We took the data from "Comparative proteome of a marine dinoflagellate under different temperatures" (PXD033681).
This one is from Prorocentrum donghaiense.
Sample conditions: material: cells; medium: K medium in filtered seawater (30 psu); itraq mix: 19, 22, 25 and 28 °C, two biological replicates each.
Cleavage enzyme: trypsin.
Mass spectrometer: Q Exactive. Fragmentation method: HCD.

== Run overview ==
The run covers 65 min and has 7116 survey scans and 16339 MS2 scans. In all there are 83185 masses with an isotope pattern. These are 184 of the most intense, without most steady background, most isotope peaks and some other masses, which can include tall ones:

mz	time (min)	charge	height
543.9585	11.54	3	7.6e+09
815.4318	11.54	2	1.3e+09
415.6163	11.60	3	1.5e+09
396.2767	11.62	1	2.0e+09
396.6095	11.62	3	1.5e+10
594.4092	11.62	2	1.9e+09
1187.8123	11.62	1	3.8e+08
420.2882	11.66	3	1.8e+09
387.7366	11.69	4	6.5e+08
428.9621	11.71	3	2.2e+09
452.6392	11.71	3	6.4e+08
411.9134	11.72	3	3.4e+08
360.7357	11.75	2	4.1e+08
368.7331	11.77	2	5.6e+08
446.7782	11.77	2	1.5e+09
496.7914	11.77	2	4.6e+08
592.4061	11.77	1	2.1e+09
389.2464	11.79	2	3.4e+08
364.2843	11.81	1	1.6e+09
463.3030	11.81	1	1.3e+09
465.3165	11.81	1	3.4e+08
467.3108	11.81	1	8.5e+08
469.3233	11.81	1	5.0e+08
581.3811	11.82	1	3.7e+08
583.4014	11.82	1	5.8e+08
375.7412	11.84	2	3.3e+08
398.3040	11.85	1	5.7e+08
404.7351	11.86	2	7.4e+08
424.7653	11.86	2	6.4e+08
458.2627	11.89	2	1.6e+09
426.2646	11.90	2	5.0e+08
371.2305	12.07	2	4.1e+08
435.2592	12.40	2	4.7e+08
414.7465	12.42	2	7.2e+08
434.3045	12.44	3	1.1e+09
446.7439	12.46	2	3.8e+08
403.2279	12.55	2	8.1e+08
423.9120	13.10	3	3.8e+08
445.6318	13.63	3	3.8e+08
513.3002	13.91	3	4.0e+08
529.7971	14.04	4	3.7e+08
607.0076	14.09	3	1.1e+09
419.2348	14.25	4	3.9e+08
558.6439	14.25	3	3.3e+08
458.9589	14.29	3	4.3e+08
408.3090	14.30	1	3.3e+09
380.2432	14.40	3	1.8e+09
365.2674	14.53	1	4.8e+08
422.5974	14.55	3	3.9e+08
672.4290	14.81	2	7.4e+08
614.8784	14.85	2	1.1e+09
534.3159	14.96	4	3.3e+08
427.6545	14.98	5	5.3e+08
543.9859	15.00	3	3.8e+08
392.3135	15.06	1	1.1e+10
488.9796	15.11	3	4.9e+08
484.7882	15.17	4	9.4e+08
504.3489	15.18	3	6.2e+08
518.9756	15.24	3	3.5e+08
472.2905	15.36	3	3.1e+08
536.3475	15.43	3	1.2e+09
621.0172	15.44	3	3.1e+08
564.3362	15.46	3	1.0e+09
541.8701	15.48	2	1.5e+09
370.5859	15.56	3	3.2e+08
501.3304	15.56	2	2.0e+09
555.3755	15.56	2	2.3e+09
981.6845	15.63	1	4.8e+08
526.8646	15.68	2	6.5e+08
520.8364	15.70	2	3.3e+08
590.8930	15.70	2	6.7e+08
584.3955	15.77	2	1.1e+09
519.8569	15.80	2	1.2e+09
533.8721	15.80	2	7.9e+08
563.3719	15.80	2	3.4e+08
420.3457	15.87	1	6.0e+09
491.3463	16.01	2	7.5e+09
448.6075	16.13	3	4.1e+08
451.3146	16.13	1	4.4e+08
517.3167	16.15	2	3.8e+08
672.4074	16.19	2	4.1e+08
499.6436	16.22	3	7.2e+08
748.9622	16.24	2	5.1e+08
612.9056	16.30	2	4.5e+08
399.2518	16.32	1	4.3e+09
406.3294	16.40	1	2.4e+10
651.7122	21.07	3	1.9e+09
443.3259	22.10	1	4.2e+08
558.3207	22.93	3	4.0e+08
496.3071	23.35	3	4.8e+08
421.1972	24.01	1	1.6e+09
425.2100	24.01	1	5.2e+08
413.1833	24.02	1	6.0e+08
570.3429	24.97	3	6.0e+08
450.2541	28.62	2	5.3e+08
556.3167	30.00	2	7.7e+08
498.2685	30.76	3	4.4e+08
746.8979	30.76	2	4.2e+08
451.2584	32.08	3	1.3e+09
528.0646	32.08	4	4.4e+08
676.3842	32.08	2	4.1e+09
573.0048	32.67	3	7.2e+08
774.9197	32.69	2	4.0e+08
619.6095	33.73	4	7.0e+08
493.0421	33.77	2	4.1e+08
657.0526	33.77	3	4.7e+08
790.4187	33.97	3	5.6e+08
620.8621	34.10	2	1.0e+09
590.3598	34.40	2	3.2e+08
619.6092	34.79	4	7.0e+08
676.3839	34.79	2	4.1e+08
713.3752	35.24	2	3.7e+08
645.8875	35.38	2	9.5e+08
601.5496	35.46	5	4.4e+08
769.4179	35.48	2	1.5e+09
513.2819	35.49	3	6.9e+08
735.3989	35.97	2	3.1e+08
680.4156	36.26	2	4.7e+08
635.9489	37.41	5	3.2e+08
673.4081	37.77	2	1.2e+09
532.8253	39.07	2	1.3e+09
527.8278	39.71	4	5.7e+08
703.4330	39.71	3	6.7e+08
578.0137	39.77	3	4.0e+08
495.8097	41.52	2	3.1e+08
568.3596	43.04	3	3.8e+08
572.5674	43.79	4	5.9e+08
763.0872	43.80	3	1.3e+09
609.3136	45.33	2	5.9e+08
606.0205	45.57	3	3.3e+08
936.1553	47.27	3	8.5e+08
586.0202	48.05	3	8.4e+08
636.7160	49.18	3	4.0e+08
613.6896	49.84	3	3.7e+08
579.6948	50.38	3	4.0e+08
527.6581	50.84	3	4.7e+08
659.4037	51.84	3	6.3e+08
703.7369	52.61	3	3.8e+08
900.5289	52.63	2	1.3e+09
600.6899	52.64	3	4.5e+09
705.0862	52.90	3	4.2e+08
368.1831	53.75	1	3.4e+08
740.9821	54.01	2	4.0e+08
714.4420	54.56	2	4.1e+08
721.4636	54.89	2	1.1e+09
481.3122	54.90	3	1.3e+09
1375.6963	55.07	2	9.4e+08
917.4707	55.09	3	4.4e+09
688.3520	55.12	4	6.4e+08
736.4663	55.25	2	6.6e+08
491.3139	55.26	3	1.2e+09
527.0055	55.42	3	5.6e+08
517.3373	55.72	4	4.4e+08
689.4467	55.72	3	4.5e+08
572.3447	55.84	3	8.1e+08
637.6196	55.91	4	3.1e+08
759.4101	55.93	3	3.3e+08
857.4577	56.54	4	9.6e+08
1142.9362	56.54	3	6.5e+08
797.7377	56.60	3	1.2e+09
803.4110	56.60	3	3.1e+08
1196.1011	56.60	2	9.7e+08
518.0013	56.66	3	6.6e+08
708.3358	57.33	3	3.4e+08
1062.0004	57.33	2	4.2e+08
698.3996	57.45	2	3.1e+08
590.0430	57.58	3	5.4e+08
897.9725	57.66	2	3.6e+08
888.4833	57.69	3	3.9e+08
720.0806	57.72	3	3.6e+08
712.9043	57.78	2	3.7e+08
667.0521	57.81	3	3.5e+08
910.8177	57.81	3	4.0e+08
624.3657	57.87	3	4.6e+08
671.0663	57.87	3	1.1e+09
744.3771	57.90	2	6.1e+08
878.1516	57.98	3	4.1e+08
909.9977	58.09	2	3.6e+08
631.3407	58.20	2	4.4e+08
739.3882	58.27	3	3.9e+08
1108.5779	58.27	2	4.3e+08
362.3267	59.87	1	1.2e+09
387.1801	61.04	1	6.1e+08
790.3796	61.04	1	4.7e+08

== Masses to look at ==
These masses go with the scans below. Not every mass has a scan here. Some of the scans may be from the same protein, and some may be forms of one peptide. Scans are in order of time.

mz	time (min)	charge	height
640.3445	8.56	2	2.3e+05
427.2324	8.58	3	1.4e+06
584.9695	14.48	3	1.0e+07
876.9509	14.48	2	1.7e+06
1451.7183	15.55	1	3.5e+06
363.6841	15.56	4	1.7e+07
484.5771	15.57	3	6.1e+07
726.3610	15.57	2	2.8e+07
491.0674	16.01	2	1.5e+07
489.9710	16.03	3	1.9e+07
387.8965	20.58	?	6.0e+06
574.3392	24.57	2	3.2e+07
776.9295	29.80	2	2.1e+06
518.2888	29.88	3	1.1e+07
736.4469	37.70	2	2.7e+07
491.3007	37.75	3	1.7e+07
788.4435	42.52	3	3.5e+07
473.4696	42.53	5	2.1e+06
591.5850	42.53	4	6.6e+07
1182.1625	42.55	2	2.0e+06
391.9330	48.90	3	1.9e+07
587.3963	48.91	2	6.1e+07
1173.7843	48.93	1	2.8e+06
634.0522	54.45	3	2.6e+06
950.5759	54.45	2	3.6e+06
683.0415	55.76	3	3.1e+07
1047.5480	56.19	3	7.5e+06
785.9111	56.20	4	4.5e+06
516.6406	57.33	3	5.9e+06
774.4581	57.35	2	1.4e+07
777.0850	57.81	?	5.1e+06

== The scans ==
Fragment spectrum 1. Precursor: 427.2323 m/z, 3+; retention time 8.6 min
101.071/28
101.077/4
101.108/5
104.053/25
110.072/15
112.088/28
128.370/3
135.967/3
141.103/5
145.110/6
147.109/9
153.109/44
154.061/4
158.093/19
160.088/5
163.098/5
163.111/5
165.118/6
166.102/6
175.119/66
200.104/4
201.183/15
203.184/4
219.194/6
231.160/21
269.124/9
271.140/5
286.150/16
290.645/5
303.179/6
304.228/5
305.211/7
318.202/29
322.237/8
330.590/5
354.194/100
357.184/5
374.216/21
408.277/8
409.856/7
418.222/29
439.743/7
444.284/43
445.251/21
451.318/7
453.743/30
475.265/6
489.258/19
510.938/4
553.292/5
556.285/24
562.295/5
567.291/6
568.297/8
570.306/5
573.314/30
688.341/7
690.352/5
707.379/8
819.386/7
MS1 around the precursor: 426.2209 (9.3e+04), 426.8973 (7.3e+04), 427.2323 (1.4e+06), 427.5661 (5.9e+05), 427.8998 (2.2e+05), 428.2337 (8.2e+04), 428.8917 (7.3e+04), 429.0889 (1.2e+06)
Peaks accounted for: 175.119 -> y1+; 303.179 -> y2+; 374.216 -> y3+; 445.251 -> y4+; 573.314 -> y5+; 688.341 -> y6+; 819.386 -> y7+; 231.160 -> b1++; 707.379 -> b3+; 354.194 -> b3++; 418.222 -> b4++; 453.743 -> b5++; 489.258 -> b6++; 553.292 -> b7++; 158.093 -> y1-NH3+; 286.150 -> y2-NH3+; 357.184 -> y3-NH3+; 556.285 -> y5-NH3+; 690.352 -> b3-NH3+; 200.104 -> internal-QA; 271.140 -> internal-QAA; 101.071 -> immonium Q; 104.053 -> immonium M; 112.088 -> immonium R-NH3; 305.211 -> cleaved tag
Potential peptides:
1. [iTRAQ8plex]-RMDQAAQR 0.99

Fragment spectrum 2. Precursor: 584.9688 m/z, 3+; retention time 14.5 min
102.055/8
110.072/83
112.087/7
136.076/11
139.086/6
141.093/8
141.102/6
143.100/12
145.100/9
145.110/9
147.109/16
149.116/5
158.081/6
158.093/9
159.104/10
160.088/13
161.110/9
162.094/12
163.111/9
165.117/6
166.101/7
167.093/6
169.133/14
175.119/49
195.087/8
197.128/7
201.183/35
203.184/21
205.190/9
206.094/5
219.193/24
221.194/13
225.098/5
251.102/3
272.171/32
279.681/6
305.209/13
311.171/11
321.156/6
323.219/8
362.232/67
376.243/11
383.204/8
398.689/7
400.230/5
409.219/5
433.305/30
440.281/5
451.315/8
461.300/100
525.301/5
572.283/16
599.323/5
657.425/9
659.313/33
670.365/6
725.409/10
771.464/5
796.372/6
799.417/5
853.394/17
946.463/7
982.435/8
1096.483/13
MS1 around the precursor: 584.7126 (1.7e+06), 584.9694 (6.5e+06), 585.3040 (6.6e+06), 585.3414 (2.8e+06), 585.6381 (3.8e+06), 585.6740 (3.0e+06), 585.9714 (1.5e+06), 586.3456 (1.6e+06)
Peaks accounted for: 175.119 -> y1+; 409.219 -> y3+; 572.283 -> y4+; 659.313 -> y5+; 796.372 -> y6+; 398.689 -> y6++; 853.394 -> y7+; 982.435 -> y8+; 1096.483 -> y9+; 362.232 -> b1+; 461.300 -> b2+; 657.425 -> b4+; 771.464 -> b5+; 158.093 -> y1-NH3+; 321.156 -> y2-NH3+; 433.305 -> a2+; 167.093 -> internal-GH-CO; 169.133 -> internal-VP-CO; 195.087 -> internal-GH; 197.128 -> internal-VP; 225.098 -> internal-HS; 251.102 -> internal-SY; 311.171 -> internal-PVN; 102.055 -> immonium E; 110.072 -> immonium H; 112.087 -> immonium R-NH3; 136.076 -> immonium Y
Potential peptides:
1. [iTRAQ8plex]-GVPVNEGHSYAYR 0.99

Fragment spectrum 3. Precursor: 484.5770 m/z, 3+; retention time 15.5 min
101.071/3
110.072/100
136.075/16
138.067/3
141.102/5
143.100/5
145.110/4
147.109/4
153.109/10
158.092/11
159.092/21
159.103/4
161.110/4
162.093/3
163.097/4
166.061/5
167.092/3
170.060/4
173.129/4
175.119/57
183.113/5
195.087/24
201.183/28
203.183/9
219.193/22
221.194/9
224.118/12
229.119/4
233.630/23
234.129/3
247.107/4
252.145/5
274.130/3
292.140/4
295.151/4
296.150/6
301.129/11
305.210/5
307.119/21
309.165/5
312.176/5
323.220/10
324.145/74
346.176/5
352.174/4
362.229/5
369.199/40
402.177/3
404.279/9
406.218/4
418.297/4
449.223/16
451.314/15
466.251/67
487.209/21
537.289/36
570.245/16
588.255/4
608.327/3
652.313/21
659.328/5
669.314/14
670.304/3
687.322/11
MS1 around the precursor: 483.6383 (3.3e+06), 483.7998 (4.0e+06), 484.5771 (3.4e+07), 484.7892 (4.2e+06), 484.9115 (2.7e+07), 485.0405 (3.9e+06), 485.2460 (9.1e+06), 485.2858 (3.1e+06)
Peaks accounted for: 175.119 -> y1+; 312.176 -> y2+; 369.199 -> y3+; 466.251 -> y4+; 233.630 -> y4++; 537.289 -> y5+; 652.313 -> y6+; 324.145 -> b2+; 487.209 -> b3+; 588.255 -> b4+; 687.322 -> b5+; 158.092 -> y1-NH3+; 295.151 -> y2-NH3+; 352.174 -> y3-NH3+; 449.223 -> y4-NH3+; 570.245 -> b4-H2O+; 669.314 -> b5-H2O+; 296.150 -> a2+; 659.328 -> a5+; 167.092 -> internal-GH-CO; 195.087 -> internal-GH; 229.119 -> internal-ID; 292.140 -> internal-PGH; 301.129 -> internal-HY; 402.177 -> internal-HYT; 110.072 -> immonium H; 136.075 -> immonium Y; 159.092 -> immonium W
Potential peptides:
1. WHYTVIDAPGHR 0.99

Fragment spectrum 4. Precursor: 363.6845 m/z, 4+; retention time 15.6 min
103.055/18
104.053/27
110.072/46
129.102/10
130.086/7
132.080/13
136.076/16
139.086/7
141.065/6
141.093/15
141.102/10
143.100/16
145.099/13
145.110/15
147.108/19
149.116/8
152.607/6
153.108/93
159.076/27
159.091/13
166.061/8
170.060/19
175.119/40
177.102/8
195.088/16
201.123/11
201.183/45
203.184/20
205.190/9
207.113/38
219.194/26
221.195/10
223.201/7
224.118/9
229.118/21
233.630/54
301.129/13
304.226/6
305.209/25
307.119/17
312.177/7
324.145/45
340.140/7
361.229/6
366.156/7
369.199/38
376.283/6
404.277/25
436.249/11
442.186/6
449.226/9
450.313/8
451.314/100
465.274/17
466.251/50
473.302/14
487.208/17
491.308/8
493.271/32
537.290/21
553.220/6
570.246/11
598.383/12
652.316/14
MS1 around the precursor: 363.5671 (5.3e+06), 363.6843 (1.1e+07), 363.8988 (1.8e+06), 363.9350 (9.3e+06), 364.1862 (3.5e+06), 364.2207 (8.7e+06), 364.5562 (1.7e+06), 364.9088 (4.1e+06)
Same neutral mass as scan 3, at another charge and at about the same time. The peaks in common include scan 3's b3+, y1+, y2+, y3+, y4+, y4++, y5+ and y6+.
Peaks accounted for: 175.119 -> y1+; 312.177 -> y2+; 369.199 -> y3+; 466.251 -> y4+; 233.630 -> y4++; 537.290 -> y5+; 652.316 -> y6+; 324.145 -> b2+; 487.208 -> b3+; 449.226 -> y4-NH3+; 570.246 -> b4-H2O+; 110.072 -> immonium H; 136.076 -> immonium Y; 159.091 -> immonium W
Potential peptides:
1. WHYTVIDAPGHR 0.99

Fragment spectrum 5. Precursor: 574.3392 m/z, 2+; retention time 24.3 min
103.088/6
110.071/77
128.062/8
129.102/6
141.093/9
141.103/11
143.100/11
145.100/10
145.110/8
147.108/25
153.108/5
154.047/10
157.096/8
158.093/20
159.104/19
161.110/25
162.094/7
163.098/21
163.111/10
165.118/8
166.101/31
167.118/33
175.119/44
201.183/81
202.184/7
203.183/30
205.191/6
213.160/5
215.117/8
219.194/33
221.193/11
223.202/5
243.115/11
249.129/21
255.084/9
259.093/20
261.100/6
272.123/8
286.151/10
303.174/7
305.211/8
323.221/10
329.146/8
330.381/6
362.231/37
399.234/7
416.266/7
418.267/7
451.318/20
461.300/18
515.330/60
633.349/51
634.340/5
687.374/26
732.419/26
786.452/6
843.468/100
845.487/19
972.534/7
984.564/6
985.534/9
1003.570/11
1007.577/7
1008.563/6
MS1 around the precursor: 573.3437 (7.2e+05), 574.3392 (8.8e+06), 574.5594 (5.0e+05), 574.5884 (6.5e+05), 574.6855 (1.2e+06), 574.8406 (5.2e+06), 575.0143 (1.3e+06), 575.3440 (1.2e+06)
Peaks accounted for: 175.119 -> y1+; 303.174 -> y3+; 416.266 -> y4+; 515.330 -> y5+; 687.374 -> y7+; 786.452 -> y8+; 362.231 -> b1+; 461.300 -> b2+; 633.349 -> b4+; 732.419 -> b5+; 845.487 -> b6+; 158.093 -> y1-NH3+; 215.117 -> y2-NH3+; 286.151 -> y3-NH3+; 399.234 -> y4-NH3+; 272.123 -> internal-VGD; 305.211 -> cleaved tag
Potential peptides:
1. [iTRAQ8plex]-GVGDVLAGR 0.99

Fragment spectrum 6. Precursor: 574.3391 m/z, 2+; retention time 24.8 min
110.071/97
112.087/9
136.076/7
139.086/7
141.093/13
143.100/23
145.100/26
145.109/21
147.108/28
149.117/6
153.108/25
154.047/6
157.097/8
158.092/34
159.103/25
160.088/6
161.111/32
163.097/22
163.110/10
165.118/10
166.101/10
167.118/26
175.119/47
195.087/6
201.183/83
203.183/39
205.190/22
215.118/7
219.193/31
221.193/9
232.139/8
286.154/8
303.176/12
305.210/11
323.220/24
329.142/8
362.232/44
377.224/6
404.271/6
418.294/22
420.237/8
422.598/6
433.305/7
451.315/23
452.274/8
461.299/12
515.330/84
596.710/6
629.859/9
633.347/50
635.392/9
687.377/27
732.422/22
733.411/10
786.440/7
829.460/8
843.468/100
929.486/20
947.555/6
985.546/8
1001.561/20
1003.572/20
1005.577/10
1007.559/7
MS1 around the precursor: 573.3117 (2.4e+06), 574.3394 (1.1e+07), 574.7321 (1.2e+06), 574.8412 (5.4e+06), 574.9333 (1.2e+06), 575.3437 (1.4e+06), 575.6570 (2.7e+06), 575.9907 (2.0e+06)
The same precursor as scan 5. The peaks in common include scan 5's b2+, b4+, b5+, y1+, y3+, y5+, y7+ and y8+.
Peaks accounted for: 175.119 -> y1+; 232.139 -> y2+; 303.176 -> y3+; 515.330 -> y5+; 687.377 -> y7+; 786.440 -> y8+; 362.232 -> b1+; 461.299 -> b2+; 633.347 -> b4+; 732.422 -> b5+; 158.092 -> y1-NH3+; 286.154 -> y3-NH3+; 433.305 -> a2+; 112.087 -> immonium R-NH3; 305.210 -> cleaved tag
Potential peptides:
1. [iTRAQ8plex]-GVGDVLAGR 0.99

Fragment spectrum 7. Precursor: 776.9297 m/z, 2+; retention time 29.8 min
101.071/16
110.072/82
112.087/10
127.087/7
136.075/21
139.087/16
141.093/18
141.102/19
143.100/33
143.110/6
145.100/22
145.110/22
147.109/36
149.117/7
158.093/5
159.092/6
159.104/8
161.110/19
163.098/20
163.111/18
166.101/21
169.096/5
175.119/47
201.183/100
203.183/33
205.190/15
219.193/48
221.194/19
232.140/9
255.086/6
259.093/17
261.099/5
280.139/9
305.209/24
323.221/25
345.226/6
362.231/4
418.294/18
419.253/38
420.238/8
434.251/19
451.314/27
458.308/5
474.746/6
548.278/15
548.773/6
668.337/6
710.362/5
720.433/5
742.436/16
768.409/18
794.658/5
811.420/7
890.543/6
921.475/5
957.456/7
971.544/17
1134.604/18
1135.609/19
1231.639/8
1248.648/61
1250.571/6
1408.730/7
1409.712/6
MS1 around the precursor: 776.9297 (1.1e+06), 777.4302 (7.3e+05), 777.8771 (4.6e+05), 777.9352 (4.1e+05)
Peaks accounted for: 175.119 -> y1+; 232.140 -> y2+; 345.226 -> y3+; 458.308 -> y4+; 742.436 -> y6+; 971.544 -> y9+; 1134.604 -> y10+; 419.253 -> b1+; 811.420 -> b5+; 474.746 -> b6++; 548.278 -> b7++; 158.093 -> y1-NH3+; 768.409 -> precursor-NH3++; 110.072 -> immonium H; 112.087 -> immonium R-NH3; 136.075 -> immonium Y; 1135.609 -> y10+ isotope
Potential peptides:
1. [iTRAQ8plex]-NYGATHFIIGR 0.99

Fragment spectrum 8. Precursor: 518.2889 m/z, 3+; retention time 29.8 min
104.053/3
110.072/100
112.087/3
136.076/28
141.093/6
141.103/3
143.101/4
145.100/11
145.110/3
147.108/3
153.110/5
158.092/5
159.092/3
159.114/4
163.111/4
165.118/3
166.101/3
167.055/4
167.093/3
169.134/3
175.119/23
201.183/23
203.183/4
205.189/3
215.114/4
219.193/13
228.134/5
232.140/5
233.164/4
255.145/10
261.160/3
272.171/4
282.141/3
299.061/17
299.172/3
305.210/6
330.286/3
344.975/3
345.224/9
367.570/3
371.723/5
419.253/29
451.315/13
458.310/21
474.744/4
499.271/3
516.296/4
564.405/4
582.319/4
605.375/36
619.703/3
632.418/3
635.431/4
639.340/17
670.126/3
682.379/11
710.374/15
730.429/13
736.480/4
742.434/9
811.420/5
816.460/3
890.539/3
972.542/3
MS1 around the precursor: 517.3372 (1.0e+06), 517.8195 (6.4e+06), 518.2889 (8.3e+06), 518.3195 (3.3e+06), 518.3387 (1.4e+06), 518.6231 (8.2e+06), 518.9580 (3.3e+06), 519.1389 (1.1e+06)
The same neutral mass as scan 7, at another charge and at about the same time. Recurring here: scan 7's b1+, b5+, b6++, y1+, y2+, y3+, y4+ and y6+.
Peaks accounted for: 175.119 -> y1+; 232.140 -> y2+; 345.224 -> y3+; 458.310 -> y4+; 605.375 -> y5+; 742.434 -> y6+; 371.723 -> y6++; 419.253 -> b1+; 582.319 -> b2+; 639.340 -> b3+; 710.374 -> b4+; 811.420 -> b5+; 474.744 -> b6++; 158.092 -> y1-NH3+; 215.114 -> y2-NH3+; 682.379 -> a4+; 233.164 -> internal-FI-CO; 261.160 -> internal-FI; 110.072 -> immonium H; 112.087 -> immonium R-NH3; 136.076 -> immonium Y; 305.210 -> cleaved tag
Potential peptides:
1. [iTRAQ8plex]-NYGATHFIIGR 0.99

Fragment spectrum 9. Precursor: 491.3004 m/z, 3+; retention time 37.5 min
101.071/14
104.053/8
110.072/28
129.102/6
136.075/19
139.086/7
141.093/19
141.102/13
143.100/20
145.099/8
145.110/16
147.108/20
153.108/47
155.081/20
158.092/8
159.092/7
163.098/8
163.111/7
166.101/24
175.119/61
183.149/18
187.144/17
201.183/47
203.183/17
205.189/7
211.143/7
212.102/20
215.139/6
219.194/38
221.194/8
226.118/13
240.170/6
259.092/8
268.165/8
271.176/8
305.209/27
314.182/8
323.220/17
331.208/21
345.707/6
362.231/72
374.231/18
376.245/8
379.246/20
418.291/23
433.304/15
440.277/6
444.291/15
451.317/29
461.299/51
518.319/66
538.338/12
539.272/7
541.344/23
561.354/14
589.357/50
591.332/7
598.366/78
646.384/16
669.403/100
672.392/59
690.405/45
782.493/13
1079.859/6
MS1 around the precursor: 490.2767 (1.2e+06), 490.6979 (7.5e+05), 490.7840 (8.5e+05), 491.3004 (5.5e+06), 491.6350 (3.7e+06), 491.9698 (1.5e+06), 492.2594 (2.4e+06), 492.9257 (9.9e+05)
Peaks accounted for: 175.119 -> y1+; 331.208 -> y3+; 444.291 -> y4+; 541.344 -> y5+; 271.176 -> y5++; 598.366 -> y6+; 669.403 -> y7+; 782.493 -> y8+; 362.231 -> b1+; 461.299 -> b2+; 518.319 -> b3+; 589.357 -> b4+; 690.405 -> b5+; 158.092 -> y1-NH3+; 314.182 -> y3-NH3+; 672.392 -> b5-H2O+; 433.304 -> a2+; 155.081 -> internal-GP; 183.149 -> internal-PL-CO; 187.144 -> internal-TI-CO; 211.143 -> internal-PL; 215.139 -> internal-TI; 226.118 -> internal-AGP; 268.165 -> internal-GPL; 305.209 -> cleaved tag
Potential peptides:
1. [iTRAQ8plex]-GVGATIAGPLGVR 0.99

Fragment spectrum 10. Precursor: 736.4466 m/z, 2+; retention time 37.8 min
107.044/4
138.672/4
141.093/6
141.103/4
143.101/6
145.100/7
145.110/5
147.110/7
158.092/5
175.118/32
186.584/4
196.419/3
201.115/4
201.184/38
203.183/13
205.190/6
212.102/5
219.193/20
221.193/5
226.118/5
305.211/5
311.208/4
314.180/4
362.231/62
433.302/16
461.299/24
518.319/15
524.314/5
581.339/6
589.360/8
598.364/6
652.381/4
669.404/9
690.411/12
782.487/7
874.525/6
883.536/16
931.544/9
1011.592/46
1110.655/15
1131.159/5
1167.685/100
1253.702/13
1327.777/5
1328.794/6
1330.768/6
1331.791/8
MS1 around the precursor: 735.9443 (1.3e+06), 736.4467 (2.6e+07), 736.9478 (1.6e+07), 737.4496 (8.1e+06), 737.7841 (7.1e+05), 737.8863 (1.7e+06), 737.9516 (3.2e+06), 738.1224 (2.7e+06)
The same neutral mass as scan 9, in a different charge state and at about the same time. Shared peaks include that scan's b2+, b3+, b4+, b5+, y1+, y6+, y7+ and y8+.
Peaks accounted for: 175.118 -> y1+; 598.364 -> y6+; 669.404 -> y7+; 782.487 -> y8+; 883.536 -> y9+; 1011.592 -> y11+; 1110.655 -> y12+; 362.231 -> b1+; 461.299 -> b2+; 518.319 -> b3+; 589.360 -> b4+; 690.411 -> b5+; 874.525 -> b7+; 931.544 -> b8+; 158.092 -> y1-NH3+; 314.180 -> y3-NH3+; 524.314 -> y5-NH3+; 581.339 -> y6-NH3+; 652.381 -> y7-NH3+; 433.302 -> a2+; 226.118 -> internal-AGP; 305.211 -> cleaved tag
Potential peptides:
1. [iTRAQ8plex]-GVGATIAGPLGVR 0.99

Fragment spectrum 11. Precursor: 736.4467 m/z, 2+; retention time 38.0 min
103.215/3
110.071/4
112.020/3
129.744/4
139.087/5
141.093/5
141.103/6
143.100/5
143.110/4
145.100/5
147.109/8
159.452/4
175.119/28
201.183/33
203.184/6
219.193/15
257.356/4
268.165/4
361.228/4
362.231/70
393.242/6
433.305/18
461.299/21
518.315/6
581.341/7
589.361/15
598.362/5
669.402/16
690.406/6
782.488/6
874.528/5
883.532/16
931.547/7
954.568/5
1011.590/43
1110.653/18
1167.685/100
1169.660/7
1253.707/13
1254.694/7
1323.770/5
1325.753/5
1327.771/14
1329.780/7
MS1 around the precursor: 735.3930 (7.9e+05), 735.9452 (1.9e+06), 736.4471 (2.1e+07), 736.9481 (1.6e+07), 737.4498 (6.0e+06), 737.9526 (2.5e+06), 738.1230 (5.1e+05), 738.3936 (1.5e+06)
The same precursor as scan 10 and at about the same time. Shared peaks include scan 10's b8+, y1+, y6+, y7+, y8+, y9+, y11+ and y12+.
Peaks accounted for: 175.119 -> y1+; 598.362 -> y6+; 669.402 -> y7+; 782.488 -> y8+; 883.532 -> y9+; 954.568 -> y10+; 1011.590 -> y11+; 1110.653 -> y12+; 362.231 -> b1+; 461.299 -> b2+; 518.315 -> b3+; 589.361 -> b4+; 690.406 -> b5+; 874.528 -> b7+; 931.547 -> b8+; 581.341 -> y6-NH3+; 433.305 -> a2+; 268.165 -> internal-GPL
Potential peptides:
1. [iTRAQ8plex]-GVGATIAGPLGVR 0.99

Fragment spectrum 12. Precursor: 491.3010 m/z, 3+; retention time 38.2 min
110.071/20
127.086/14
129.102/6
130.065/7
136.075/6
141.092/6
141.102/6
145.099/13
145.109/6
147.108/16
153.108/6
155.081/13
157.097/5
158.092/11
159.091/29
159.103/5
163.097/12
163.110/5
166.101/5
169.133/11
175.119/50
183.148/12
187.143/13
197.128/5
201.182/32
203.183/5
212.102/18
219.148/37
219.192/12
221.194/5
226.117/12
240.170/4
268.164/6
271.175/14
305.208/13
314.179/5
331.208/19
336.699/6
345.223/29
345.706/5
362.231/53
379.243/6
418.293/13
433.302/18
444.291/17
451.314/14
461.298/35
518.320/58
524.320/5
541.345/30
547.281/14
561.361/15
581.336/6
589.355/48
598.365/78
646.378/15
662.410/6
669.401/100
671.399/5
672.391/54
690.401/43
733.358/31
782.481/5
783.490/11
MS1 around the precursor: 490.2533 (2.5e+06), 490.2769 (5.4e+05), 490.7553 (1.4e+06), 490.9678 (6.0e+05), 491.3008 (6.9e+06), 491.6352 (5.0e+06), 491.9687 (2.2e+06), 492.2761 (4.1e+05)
The same precursor as scan 9. Shared peaks include scan 9's y1+, y3+, y4+, y5+, y5++, y6+, y7+ and y8+.
Peaks accounted for: 175.119 -> y1+; 331.208 -> y3+; 444.291 -> y4+; 541.345 -> y5+; 271.175 -> y5++; 598.365 -> y6+; 669.401 -> y7+; 782.481 -> y8+; 362.231 -> b1+; 461.298 -> b2+; 518.320 -> b3+; 589.355 -> b4+; 690.401 -> b5+; 158.092 -> y1-NH3+; 314.179 -> y3-NH3+; 524.320 -> y5-NH3+; 581.336 -> y6-NH3+; 672.391 -> b5-H2O+; 433.302 -> a2+; 561.361 -> a4+; 662.410 -> a5+; 127.086 -> internal-GP-CO; 129.102 -> internal-VG-CO; 155.081 -> internal-GP; 157.097 -> internal-VG; 226.117 -> internal-AGP; 268.164 -> internal-GPL
Potential peptides:
1. [iTRAQ8plex]-GVGATIAGPLGVR 0.99

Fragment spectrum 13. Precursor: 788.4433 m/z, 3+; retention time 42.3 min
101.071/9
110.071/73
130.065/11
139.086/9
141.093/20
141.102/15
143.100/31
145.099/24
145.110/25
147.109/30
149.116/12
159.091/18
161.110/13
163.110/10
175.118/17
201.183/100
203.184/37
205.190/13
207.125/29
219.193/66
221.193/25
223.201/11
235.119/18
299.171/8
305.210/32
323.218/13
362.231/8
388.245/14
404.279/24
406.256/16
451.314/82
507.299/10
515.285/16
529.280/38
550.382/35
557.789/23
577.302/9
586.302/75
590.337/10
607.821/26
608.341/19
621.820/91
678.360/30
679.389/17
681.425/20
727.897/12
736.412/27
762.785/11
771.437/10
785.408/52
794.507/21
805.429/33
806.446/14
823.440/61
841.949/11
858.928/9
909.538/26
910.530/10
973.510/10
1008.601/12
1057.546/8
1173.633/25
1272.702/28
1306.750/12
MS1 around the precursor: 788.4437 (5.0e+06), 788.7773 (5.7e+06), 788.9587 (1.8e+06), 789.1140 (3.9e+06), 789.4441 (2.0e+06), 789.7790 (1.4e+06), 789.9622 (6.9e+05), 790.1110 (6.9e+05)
Peaks accounted for: 451.314 -> y1+; 550.382 -> y2+; 681.425 -> y3+; 794.507 -> y4+; 909.538 -> y5+; 1008.601 -> y6+; 1306.750 -> y10+; 406.256 -> b1+; 507.299 -> b2+; 679.389 -> b4+; 736.412 -> b5+; 823.440 -> b6+; 1057.546 -> b8+; 529.280 -> b8++; 557.789 -> b9++; 586.302 -> b10++; 621.820 -> b11++; 678.360 -> b12++; 727.897 -> b13++; 785.408 -> b14++; 841.949 -> b15++; 590.337 -> b3-H2O+; 805.429 -> b6-H2O+; 577.302 -> b10-H2O++; 207.125 -> internal-PH-CO; 235.119 -> internal-PH; 299.171 -> internal-GGAL; 110.071 -> immonium H; 305.210 -> cleaved tag
Potential peptides:
1. [iTRAQ8plex]-TTTAGSPHGGALVDLMVK[iTRAQ8plex] 0.99

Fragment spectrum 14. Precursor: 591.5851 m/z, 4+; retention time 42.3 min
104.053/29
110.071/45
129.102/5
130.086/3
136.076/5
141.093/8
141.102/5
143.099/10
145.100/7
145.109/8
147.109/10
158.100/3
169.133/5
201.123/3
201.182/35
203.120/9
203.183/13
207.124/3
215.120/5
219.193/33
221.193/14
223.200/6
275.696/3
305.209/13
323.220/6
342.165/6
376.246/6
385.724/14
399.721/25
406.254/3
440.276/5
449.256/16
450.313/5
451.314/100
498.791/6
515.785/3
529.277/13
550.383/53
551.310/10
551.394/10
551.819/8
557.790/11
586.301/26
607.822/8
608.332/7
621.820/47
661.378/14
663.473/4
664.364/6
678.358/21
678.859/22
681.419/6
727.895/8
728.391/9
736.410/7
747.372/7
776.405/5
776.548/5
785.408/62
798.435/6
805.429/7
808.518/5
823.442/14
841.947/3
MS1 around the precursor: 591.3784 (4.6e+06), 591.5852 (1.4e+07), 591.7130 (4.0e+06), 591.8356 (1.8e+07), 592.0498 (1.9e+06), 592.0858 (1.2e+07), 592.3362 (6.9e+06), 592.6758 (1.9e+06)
Same neutral mass as scan 13, in a different charge state and at about the same time. The peaks in common include that scan's b11++, b12++, b13++, b14++, b15++, y1+, y2+ and y3+.
Peaks accounted for: 451.314 -> y1+; 550.383 -> y2+; 275.696 -> y2++; 681.419 -> y3+; 406.254 -> b1+; 736.410 -> b5+; 823.442 -> b6+; 529.277 -> b8++; 557.790 -> b9++; 586.301 -> b10++; 621.820 -> b11++; 678.358 -> b12++; 727.895 -> b13++; 785.408 -> b14++; 841.947 -> b15++; 661.378 -> b4-H2O+; 805.429 -> b6-H2O+; 776.405 -> b14-H2O++; 104.053 -> immonium M; 110.071 -> immonium H; 305.209 -> cleaved tag; 678.859 -> b12++ isotope; 728.391 -> b13++ isotope
Potential peptides:
1. [iTRAQ8plex]-TTTAGSPHGGALVDLMVK[iTRAQ8plex] 0.99

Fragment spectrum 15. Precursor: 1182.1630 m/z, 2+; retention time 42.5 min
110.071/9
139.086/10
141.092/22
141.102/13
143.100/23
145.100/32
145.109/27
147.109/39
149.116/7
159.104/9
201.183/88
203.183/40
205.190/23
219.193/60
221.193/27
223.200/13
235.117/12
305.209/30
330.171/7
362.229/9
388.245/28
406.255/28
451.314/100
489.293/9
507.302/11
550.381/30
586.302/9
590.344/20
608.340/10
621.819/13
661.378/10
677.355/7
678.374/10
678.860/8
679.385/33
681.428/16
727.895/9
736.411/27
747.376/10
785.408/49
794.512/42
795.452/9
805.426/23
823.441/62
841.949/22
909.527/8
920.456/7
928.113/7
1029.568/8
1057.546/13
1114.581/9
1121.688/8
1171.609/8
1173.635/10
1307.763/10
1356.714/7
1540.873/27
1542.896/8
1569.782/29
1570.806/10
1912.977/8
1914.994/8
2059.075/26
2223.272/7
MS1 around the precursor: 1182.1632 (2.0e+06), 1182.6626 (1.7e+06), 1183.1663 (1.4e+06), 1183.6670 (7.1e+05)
The same neutral mass as scan 14, at another charge and at about the same time. Shared peaks include scan 14's b11++, b12++, b13++, b14++, b15++, y1+, y2+ and y3+.
Peaks accounted for: 451.314 -> y1+; 550.381 -> y2+; 681.428 -> y3+; 794.512 -> y4+; 909.527 -> y5+; 1121.688 -> y7+; 1540.873 -> y12+; 406.255 -> b1+; 507.302 -> b2+; 679.385 -> b4+; 736.411 -> b5+; 823.441 -> b6+; 1057.546 -> b8+; 1114.581 -> b9+; 1171.609 -> b10+; 586.302 -> b10++; 621.819 -> b11++; 678.374 -> b12++; 727.895 -> b13++; 1569.782 -> b14+; 785.408 -> b14++; 841.949 -> b15++; 1912.977 -> b17+; 489.293 -> b2-H2O+; 590.344 -> b3-H2O+; 661.378 -> b4-H2O+; 805.426 -> b6-H2O+; 795.452 -> a6+; 1173.635 -> precursor-NH3++; 235.117 -> internal-PH; 110.071 -> immonium H; 305.209 -> cleaved tag
Potential peptides:
1. [iTRAQ8plex]-TTTAGSPHGGALVDLMVK[iTRAQ8plex] 0.99

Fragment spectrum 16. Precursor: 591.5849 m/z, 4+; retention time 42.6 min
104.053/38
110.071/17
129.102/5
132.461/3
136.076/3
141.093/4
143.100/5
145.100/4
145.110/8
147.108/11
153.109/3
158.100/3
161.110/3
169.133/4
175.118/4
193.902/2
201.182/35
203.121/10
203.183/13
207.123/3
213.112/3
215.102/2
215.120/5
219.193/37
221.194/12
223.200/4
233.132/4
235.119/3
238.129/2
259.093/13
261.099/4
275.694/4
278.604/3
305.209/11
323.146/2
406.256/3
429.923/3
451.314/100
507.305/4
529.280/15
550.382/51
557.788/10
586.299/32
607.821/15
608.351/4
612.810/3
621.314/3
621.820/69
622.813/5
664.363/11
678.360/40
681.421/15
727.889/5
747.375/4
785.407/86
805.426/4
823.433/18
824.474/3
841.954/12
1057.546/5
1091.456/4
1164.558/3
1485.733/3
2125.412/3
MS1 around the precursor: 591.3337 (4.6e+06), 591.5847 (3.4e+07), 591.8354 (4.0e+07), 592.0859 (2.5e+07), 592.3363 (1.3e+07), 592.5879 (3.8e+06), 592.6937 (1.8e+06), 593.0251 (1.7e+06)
Same precursor as scan 14 and at about the same time. The peaks in common include scan 14's b12++, b13++, b14++, b15++, y1+, y2+, y2++ and y3+.
Peaks accounted for: 451.314 -> y1+; 550.382 -> y2+; 275.694 -> y2++; 681.421 -> y3+; 406.256 -> b1+; 507.305 -> b2+; 608.351 -> b3+; 823.433 -> b6+; 1057.546 -> b8+; 529.280 -> b8++; 557.788 -> b9++; 586.299 -> b10++; 621.820 -> b11++; 678.360 -> b12++; 727.889 -> b13++; 785.407 -> b14++; 841.954 -> b15++; 805.426 -> b6-H2O+; 612.810 -> b11-H2O++; 207.123 -> internal-PH-CO; 215.102 -> internal-VD; 235.119 -> internal-PH; 323.146 -> internal-HGGA; 104.053 -> immonium M; 110.071 -> immonium H; 305.209 -> cleaved tag
Potential peptides:
1. [iTRAQ8plex]-TTTAGSPHGGALVDLMVK[iTRAQ8plex] 0.99

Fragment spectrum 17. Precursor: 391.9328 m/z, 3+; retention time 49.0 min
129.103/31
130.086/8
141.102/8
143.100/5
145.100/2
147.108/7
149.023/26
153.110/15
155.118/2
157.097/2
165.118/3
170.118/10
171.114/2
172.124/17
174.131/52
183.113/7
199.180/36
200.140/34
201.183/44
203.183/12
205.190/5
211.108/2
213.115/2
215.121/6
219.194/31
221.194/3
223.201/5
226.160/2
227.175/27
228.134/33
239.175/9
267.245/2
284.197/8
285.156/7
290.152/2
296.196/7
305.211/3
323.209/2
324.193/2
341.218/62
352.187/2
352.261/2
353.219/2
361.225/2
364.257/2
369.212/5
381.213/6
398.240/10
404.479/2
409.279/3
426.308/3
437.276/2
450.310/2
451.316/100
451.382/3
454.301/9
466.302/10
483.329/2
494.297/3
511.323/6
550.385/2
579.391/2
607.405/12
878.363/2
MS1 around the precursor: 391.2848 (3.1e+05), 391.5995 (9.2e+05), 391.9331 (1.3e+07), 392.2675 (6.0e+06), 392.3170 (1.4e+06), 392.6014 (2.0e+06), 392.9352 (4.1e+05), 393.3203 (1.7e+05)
Peaks accounted for: 451.316 -> y1+; 226.160 -> y1++; 550.385 -> y2+; 607.405 -> y3+; 227.175 -> b2+; 341.218 -> b3+; 454.301 -> b4+; 323.209 -> b3-H2O+; 324.193 -> b3-NH3+; 437.276 -> b4-NH3+; 199.180 -> a2+; 426.308 -> a4+; 284.197 -> internal-LLG; 398.240 -> internal-NLLG; 305.211 -> cleaved tag
Potential peptides:
1. LINLLGVK[iTRAQ8plex] 0.99

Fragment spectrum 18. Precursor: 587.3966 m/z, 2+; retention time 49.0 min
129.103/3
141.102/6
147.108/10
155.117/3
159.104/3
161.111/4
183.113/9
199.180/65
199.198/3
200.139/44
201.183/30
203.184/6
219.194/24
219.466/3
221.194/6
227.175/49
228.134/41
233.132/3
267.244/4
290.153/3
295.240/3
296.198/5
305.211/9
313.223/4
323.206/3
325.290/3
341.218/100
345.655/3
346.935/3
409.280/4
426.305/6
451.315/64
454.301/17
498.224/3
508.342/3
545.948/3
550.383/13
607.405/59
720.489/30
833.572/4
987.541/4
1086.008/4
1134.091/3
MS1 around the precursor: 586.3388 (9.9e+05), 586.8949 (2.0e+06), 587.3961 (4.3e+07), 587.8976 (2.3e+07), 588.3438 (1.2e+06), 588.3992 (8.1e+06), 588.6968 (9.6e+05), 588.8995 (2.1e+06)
Same neutral mass as scan 17, at another charge and at about the same time. The peaks in common include scan 17's b2+, b3+, b4+, y1+, y2+ and y3+.
Peaks accounted for: 451.315 -> y1+; 550.383 -> y2+; 607.405 -> y3+; 720.489 -> y4+; 833.572 -> y5+; 227.175 -> b2+; 341.218 -> b3+; 454.301 -> b4+; 323.206 -> b3-H2O+; 199.180 -> a2+; 313.223 -> a3+; 426.305 -> a4+; 200.139 -> internal-IN-CO; 228.134 -> internal-IN; 305.211 -> cleaved tag
Potential peptides:
1. LINLLGVK[iTRAQ8plex] 0.99

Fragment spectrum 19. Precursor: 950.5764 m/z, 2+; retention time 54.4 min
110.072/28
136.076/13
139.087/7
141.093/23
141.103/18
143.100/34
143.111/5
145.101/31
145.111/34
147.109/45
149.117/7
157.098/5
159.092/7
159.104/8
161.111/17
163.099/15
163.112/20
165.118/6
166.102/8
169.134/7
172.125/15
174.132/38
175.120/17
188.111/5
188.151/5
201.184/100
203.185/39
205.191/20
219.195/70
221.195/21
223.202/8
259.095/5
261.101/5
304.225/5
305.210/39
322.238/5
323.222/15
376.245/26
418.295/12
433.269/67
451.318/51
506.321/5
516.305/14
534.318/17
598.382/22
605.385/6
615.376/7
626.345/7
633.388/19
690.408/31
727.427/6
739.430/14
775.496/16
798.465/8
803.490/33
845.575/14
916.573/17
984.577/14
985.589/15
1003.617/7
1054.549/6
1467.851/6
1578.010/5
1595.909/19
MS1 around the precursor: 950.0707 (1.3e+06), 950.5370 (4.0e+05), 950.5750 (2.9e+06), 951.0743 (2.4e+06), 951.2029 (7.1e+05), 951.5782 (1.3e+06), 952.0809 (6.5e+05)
Peaks accounted for: 451.318 -> y1+; 598.382 -> y2+; 727.427 -> y3+; 798.465 -> y4+; 984.577 -> y6+; 1467.851 -> y11+; 433.269 -> b1+; 534.318 -> b2+; 633.388 -> b3+; 690.408 -> b4+; 803.490 -> b5+; 916.573 -> b6+; 1003.617 -> b7+; 516.305 -> b2-H2O+; 615.376 -> b3-H2O+; 985.589 -> b7-H2O+; 506.321 -> a2+; 605.385 -> a3+; 775.496 -> a5+; 305.210 -> cleaved tag
Potential peptides:
1. [iTRAQ8plex]-QTVGLISVAEFK[iTRAQ8plex] 0.90

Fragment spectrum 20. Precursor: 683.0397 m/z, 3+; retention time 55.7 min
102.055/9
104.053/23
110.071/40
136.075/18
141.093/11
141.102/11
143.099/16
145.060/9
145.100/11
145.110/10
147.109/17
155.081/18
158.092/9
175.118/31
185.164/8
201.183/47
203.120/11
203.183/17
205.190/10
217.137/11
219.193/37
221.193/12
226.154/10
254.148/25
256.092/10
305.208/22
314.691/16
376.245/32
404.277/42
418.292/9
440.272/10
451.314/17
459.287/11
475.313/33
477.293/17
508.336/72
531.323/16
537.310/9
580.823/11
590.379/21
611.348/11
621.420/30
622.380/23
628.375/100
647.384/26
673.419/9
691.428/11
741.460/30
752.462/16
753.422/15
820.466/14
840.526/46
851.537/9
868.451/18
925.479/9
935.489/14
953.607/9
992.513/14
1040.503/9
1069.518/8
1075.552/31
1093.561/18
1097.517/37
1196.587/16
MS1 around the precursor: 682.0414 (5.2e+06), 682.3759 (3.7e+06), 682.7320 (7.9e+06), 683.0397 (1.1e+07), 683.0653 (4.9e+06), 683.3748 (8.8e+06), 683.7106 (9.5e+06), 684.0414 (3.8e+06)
Peaks accounted for: 451.314 -> y1+; 508.336 -> y2+; 621.420 -> y3+; 752.462 -> y4+; 851.537 -> y5+; 404.277 -> b1+; 475.313 -> b2+; 622.380 -> b3+; 753.422 -> b4+; 868.451 -> b5+; 925.479 -> b6+; 1040.503 -> b7+; 1097.517 -> b8+; 1196.587 -> b9+; 1069.518 -> a8+; 104.053 -> immonium M
Potential peptides:
1. [iTRAQ8plex]-VAFMDGN[Deamidated]GVVMLGK[iTRAQ8plex] 0.98

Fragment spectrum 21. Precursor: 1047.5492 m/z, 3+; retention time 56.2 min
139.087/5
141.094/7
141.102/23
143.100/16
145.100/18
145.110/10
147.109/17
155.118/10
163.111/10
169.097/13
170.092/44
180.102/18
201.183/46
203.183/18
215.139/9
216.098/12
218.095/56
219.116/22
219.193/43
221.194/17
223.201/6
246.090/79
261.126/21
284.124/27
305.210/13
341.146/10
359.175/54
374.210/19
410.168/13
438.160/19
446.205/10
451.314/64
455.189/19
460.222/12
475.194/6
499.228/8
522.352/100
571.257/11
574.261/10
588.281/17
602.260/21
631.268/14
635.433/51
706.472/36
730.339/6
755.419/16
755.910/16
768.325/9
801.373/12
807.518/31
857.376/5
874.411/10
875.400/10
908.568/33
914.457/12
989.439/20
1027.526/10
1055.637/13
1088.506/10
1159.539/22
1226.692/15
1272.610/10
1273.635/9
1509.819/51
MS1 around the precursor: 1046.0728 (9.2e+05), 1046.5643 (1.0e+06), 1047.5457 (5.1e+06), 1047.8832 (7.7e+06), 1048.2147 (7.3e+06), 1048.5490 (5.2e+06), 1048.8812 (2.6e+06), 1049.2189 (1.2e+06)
Peaks accounted for: 451.314 -> y1+; 522.352 -> y2+; 635.433 -> y3+; 706.472 -> y4+; 807.518 -> y5+; 908.568 -> y6+; 1055.637 -> y7+; 1226.692 -> y9+; 1509.819 -> y12+; 755.419 -> y12++; 246.090 -> b2+; 359.175 -> b3+; 460.222 -> b4+; 588.281 -> b6+; 874.411 -> b9+; 989.439 -> b10+; 1088.506 -> b11+; 1159.539 -> b12+; 1272.610 -> b13+; 499.228 -> b5-H2O+; 571.257 -> b6-NH3+; 857.376 -> b9-NH3+; 218.095 -> a2+; 141.102 -> internal-PA-CO; 169.097 -> internal-PA; 215.139 -> internal-IT; 216.098 -> internal-SQ; 261.126 -> internal-IM[Oxidation]; 284.124 -> internal-PAD; 341.146 -> internal-PADG; 374.210 -> internal-LIM[Oxidation]; 455.189 -> internal-PADGN; 602.260 -> internal-PADGNF; 305.210 -> cleaved tag
Potential peptides:
1. NMITGASQADVALIM[Oxidation]VPADGNFTTAIAK[iTRAQ8plex] 0.99

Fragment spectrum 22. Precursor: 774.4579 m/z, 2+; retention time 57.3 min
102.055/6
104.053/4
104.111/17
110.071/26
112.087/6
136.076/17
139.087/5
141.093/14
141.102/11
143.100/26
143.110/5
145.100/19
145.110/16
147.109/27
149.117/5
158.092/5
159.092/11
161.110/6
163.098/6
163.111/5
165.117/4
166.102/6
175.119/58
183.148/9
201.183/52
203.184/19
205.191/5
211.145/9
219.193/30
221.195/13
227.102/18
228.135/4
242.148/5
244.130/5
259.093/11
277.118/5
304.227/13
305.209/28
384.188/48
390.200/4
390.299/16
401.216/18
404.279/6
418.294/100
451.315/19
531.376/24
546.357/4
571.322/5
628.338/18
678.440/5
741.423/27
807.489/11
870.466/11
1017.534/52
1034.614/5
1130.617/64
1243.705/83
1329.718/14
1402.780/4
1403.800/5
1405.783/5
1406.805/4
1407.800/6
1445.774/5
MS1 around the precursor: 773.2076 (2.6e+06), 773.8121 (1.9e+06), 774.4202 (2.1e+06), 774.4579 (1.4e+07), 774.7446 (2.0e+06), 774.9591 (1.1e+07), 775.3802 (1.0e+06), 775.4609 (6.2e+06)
Peaks accounted for: 175.119 -> y1+; 401.216 -> y3+; 571.322 -> y5+; 628.338 -> y6+; 741.423 -> y7+; 870.466 -> y8+; 1017.534 -> y9+; 1130.617 -> y10+; 418.294 -> b1+; 531.376 -> b2+; 678.440 -> b3+; 807.489 -> b4+; 1034.614 -> b7+; 158.092 -> y1-NH3+; 384.188 -> y3-NH3+; 390.299 -> a1+; 183.148 -> internal-LP-CO; 211.145 -> internal-LP; 227.102 -> internal-PE; 228.135 -> internal-LGG; 277.118 -> internal-FE; 390.200 -> internal-IFE; 102.055 -> immonium E; 112.087 -> immonium R-NH3; 305.209 -> cleaved tag
Potential peptides:
1. [iTRAQ8plex]-LIFELGGLPER 0.55
2. [iTRAQ8plex]-LLFELGGLPER 0.40

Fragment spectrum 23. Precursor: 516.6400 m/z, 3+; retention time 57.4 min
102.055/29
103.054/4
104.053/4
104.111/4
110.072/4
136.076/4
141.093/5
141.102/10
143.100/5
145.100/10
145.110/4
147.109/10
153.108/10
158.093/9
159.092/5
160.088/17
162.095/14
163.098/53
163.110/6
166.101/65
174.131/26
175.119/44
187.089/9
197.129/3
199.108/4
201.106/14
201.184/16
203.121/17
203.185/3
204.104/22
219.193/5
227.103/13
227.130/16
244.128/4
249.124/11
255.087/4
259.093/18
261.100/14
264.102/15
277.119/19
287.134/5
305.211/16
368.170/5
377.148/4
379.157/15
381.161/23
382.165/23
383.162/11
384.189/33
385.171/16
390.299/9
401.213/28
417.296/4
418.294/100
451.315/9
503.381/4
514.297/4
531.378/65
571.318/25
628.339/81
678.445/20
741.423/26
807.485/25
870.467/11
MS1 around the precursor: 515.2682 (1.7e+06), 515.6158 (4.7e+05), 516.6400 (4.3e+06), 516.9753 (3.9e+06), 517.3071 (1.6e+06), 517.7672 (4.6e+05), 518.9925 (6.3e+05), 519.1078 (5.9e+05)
Peaks accounted for: 175.119 -> y1+; 401.213 -> y3+; 514.297 -> y4+; 571.318 -> y5+; 628.339 -> y6+; 741.423 -> y7+; 870.467 -> y8+; 418.294 -> b1+; 531.378 -> b2+; 678.445 -> b3+; 807.485 -> b4+; 158.093 -> y1-NH3+; 287.134 -> y2-NH3+; 384.189 -> y3-NH3+; 390.299 -> a1+; 503.381 -> a2+; 199.108 -> internal-PE-CO; 227.103 -> internal-PE; 249.124 -> internal-FE-CO; 277.119 -> internal-FE; 102.055 -> immonium E; 305.211 -> cleaved tag
Potential peptides:
1. [iTRAQ8plex]-LIFELGGLPER 0.55
2. [iTRAQ8plex]-LLFELGGLPER 0.40

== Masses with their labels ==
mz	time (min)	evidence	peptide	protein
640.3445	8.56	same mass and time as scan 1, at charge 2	[iTRAQ8plex]-RMDQAAQR	sulfate adenylyltransferase (A0ABN9UVL7)
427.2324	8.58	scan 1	[iTRAQ8plex]-RMDQAAQR	sulfate adenylyltransferase (A0ABN9UVL7)
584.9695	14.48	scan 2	[iTRAQ8plex]-GVPVNEGHSYAYR	sulfate adenylyltransferase (A0ABN9UVL7)
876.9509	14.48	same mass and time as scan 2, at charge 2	[iTRAQ8plex]-GVPVNEGHSYAYR	sulfate adenylyltransferase (A0ABN9UVL7)
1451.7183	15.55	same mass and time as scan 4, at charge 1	WHYTVIDAPGHR	Tr-type G domain-containing protein (A0ABN9TWG1)
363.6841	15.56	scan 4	WHYTVIDAPGHR	Tr-type G domain-containing protein (A0ABN9TWG1)
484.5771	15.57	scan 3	WHYTVIDAPGHR	Tr-type G domain-containing protein (A0ABN9TWG1)
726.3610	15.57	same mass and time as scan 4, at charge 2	WHYTVIDAPGHR	Tr-type G domain-containing protein (A0ABN9TWG1)
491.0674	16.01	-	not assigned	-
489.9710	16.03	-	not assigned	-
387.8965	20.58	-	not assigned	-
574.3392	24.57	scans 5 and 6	[iTRAQ8plex]-GVGDVLAGR	Tr-type G domain-containing protein (A0ABN9TWG1)
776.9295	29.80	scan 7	[iTRAQ8plex]-NYGATHFIIGR	sulfate adenylyltransferase (A0ABN9UVL7)
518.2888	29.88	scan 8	[iTRAQ8plex]-NYGATHFIIGR	sulfate adenylyltransferase (A0ABN9UVL7)
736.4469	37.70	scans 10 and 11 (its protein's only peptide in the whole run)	[iTRAQ8plex]-GVGATIAGPLGVR	ILEI/PANDER domain-containing protein (A0ABN9PZY6) (rests on one peptide)
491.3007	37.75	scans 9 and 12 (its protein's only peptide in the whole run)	[iTRAQ8plex]-GVGATIAGPLGVR	ILEI/PANDER domain-containing protein (A0ABN9PZY6) (rests on one peptide)
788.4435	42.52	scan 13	[iTRAQ8plex]-TTTAGSPHGGALVDLMVK[iTRAQ8plex]	sulfate adenylyltransferase (A0ABN9UVL7)
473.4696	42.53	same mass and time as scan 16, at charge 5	[iTRAQ8plex]-TTTAGSPHGGALVDLMVK[iTRAQ8plex]	sulfate adenylyltransferase (A0ABN9UVL7)
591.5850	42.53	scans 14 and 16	[iTRAQ8plex]-TTTAGSPHGGALVDLMVK[iTRAQ8plex]	sulfate adenylyltransferase (A0ABN9UVL7)
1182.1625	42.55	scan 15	[iTRAQ8plex]-TTTAGSPHGGALVDLMVK[iTRAQ8plex]	sulfate adenylyltransferase (A0ABN9UVL7)
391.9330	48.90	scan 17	LINLLGVK[iTRAQ8plex]	Tr-type G domain-containing protein (A0ABN9TWG1)
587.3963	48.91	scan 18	LINLLGVK[iTRAQ8plex]	Tr-type G domain-containing protein (A0ABN9TWG1)
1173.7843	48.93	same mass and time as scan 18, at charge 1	LINLLGVK[iTRAQ8plex]	Tr-type G domain-containing protein (A0ABN9TWG1)
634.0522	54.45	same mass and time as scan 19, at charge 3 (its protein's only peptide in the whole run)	[iTRAQ8plex]-QTVGLISVAEFK[iTRAQ8plex]	Uncharacterized protein (A0ABN9T0I3) (rests on one peptide)
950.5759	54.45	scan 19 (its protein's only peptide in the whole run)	[iTRAQ8plex]-QTVGLISVAEFK[iTRAQ8plex]	Uncharacterized protein (A0ABN9T0I3) (rests on one peptide)
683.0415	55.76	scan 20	[iTRAQ8plex]-VAFMDGN[Deamidated]GVVMLGK[iTRAQ8plex]	Tr-type G domain-containing protein (A0ABN9TWG1)
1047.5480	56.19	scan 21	NMITGASQADVALIM[Oxidation]VPADGNFTTAIAK[iTRAQ8plex]	Tr-type G domain-containing protein (A0ABN9TWG1)
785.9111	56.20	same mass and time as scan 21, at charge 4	NMITGASQADVALIM[Oxidation]VPADGNFTTAIAK[iTRAQ8plex]	Tr-type G domain-containing protein (A0ABN9TWG1)
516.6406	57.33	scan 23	[iTRAQ8plex]-LIFELGGLPER (I or L uncertain)	Tr-type G domain-containing protein (A0ABN9TWG1)
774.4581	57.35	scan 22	[iTRAQ8plex]-LIFELGGLPER (I or L uncertain)	Tr-type G domain-containing protein (A0ABN9TWG1)
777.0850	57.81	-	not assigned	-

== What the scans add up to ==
- Scans 1, 2, 7, 8, 13, 14, 15 and 16: 4 peptides of sulfate adenylyltransferase (PCOR1329_LOCUS52058, A0ABN9UVL7, Prorocentrum cordatum). These scans cover residues 164-171, 203-215, 298-315 and 572-582 of its 685 residues.
- Scans 3, 4, 5, 6, 17, 18, 20, 21, 22 and 23: 6 peptides of Tr-type G domain-containing protein (PCOR1329_LOCUS42664, A0ABN9TWG1, Prorocentrum cordatum). These scans cover residues 514-524, 572-583, 588-615, 633-640, 757-765 and 929-942 of its 2461 residues.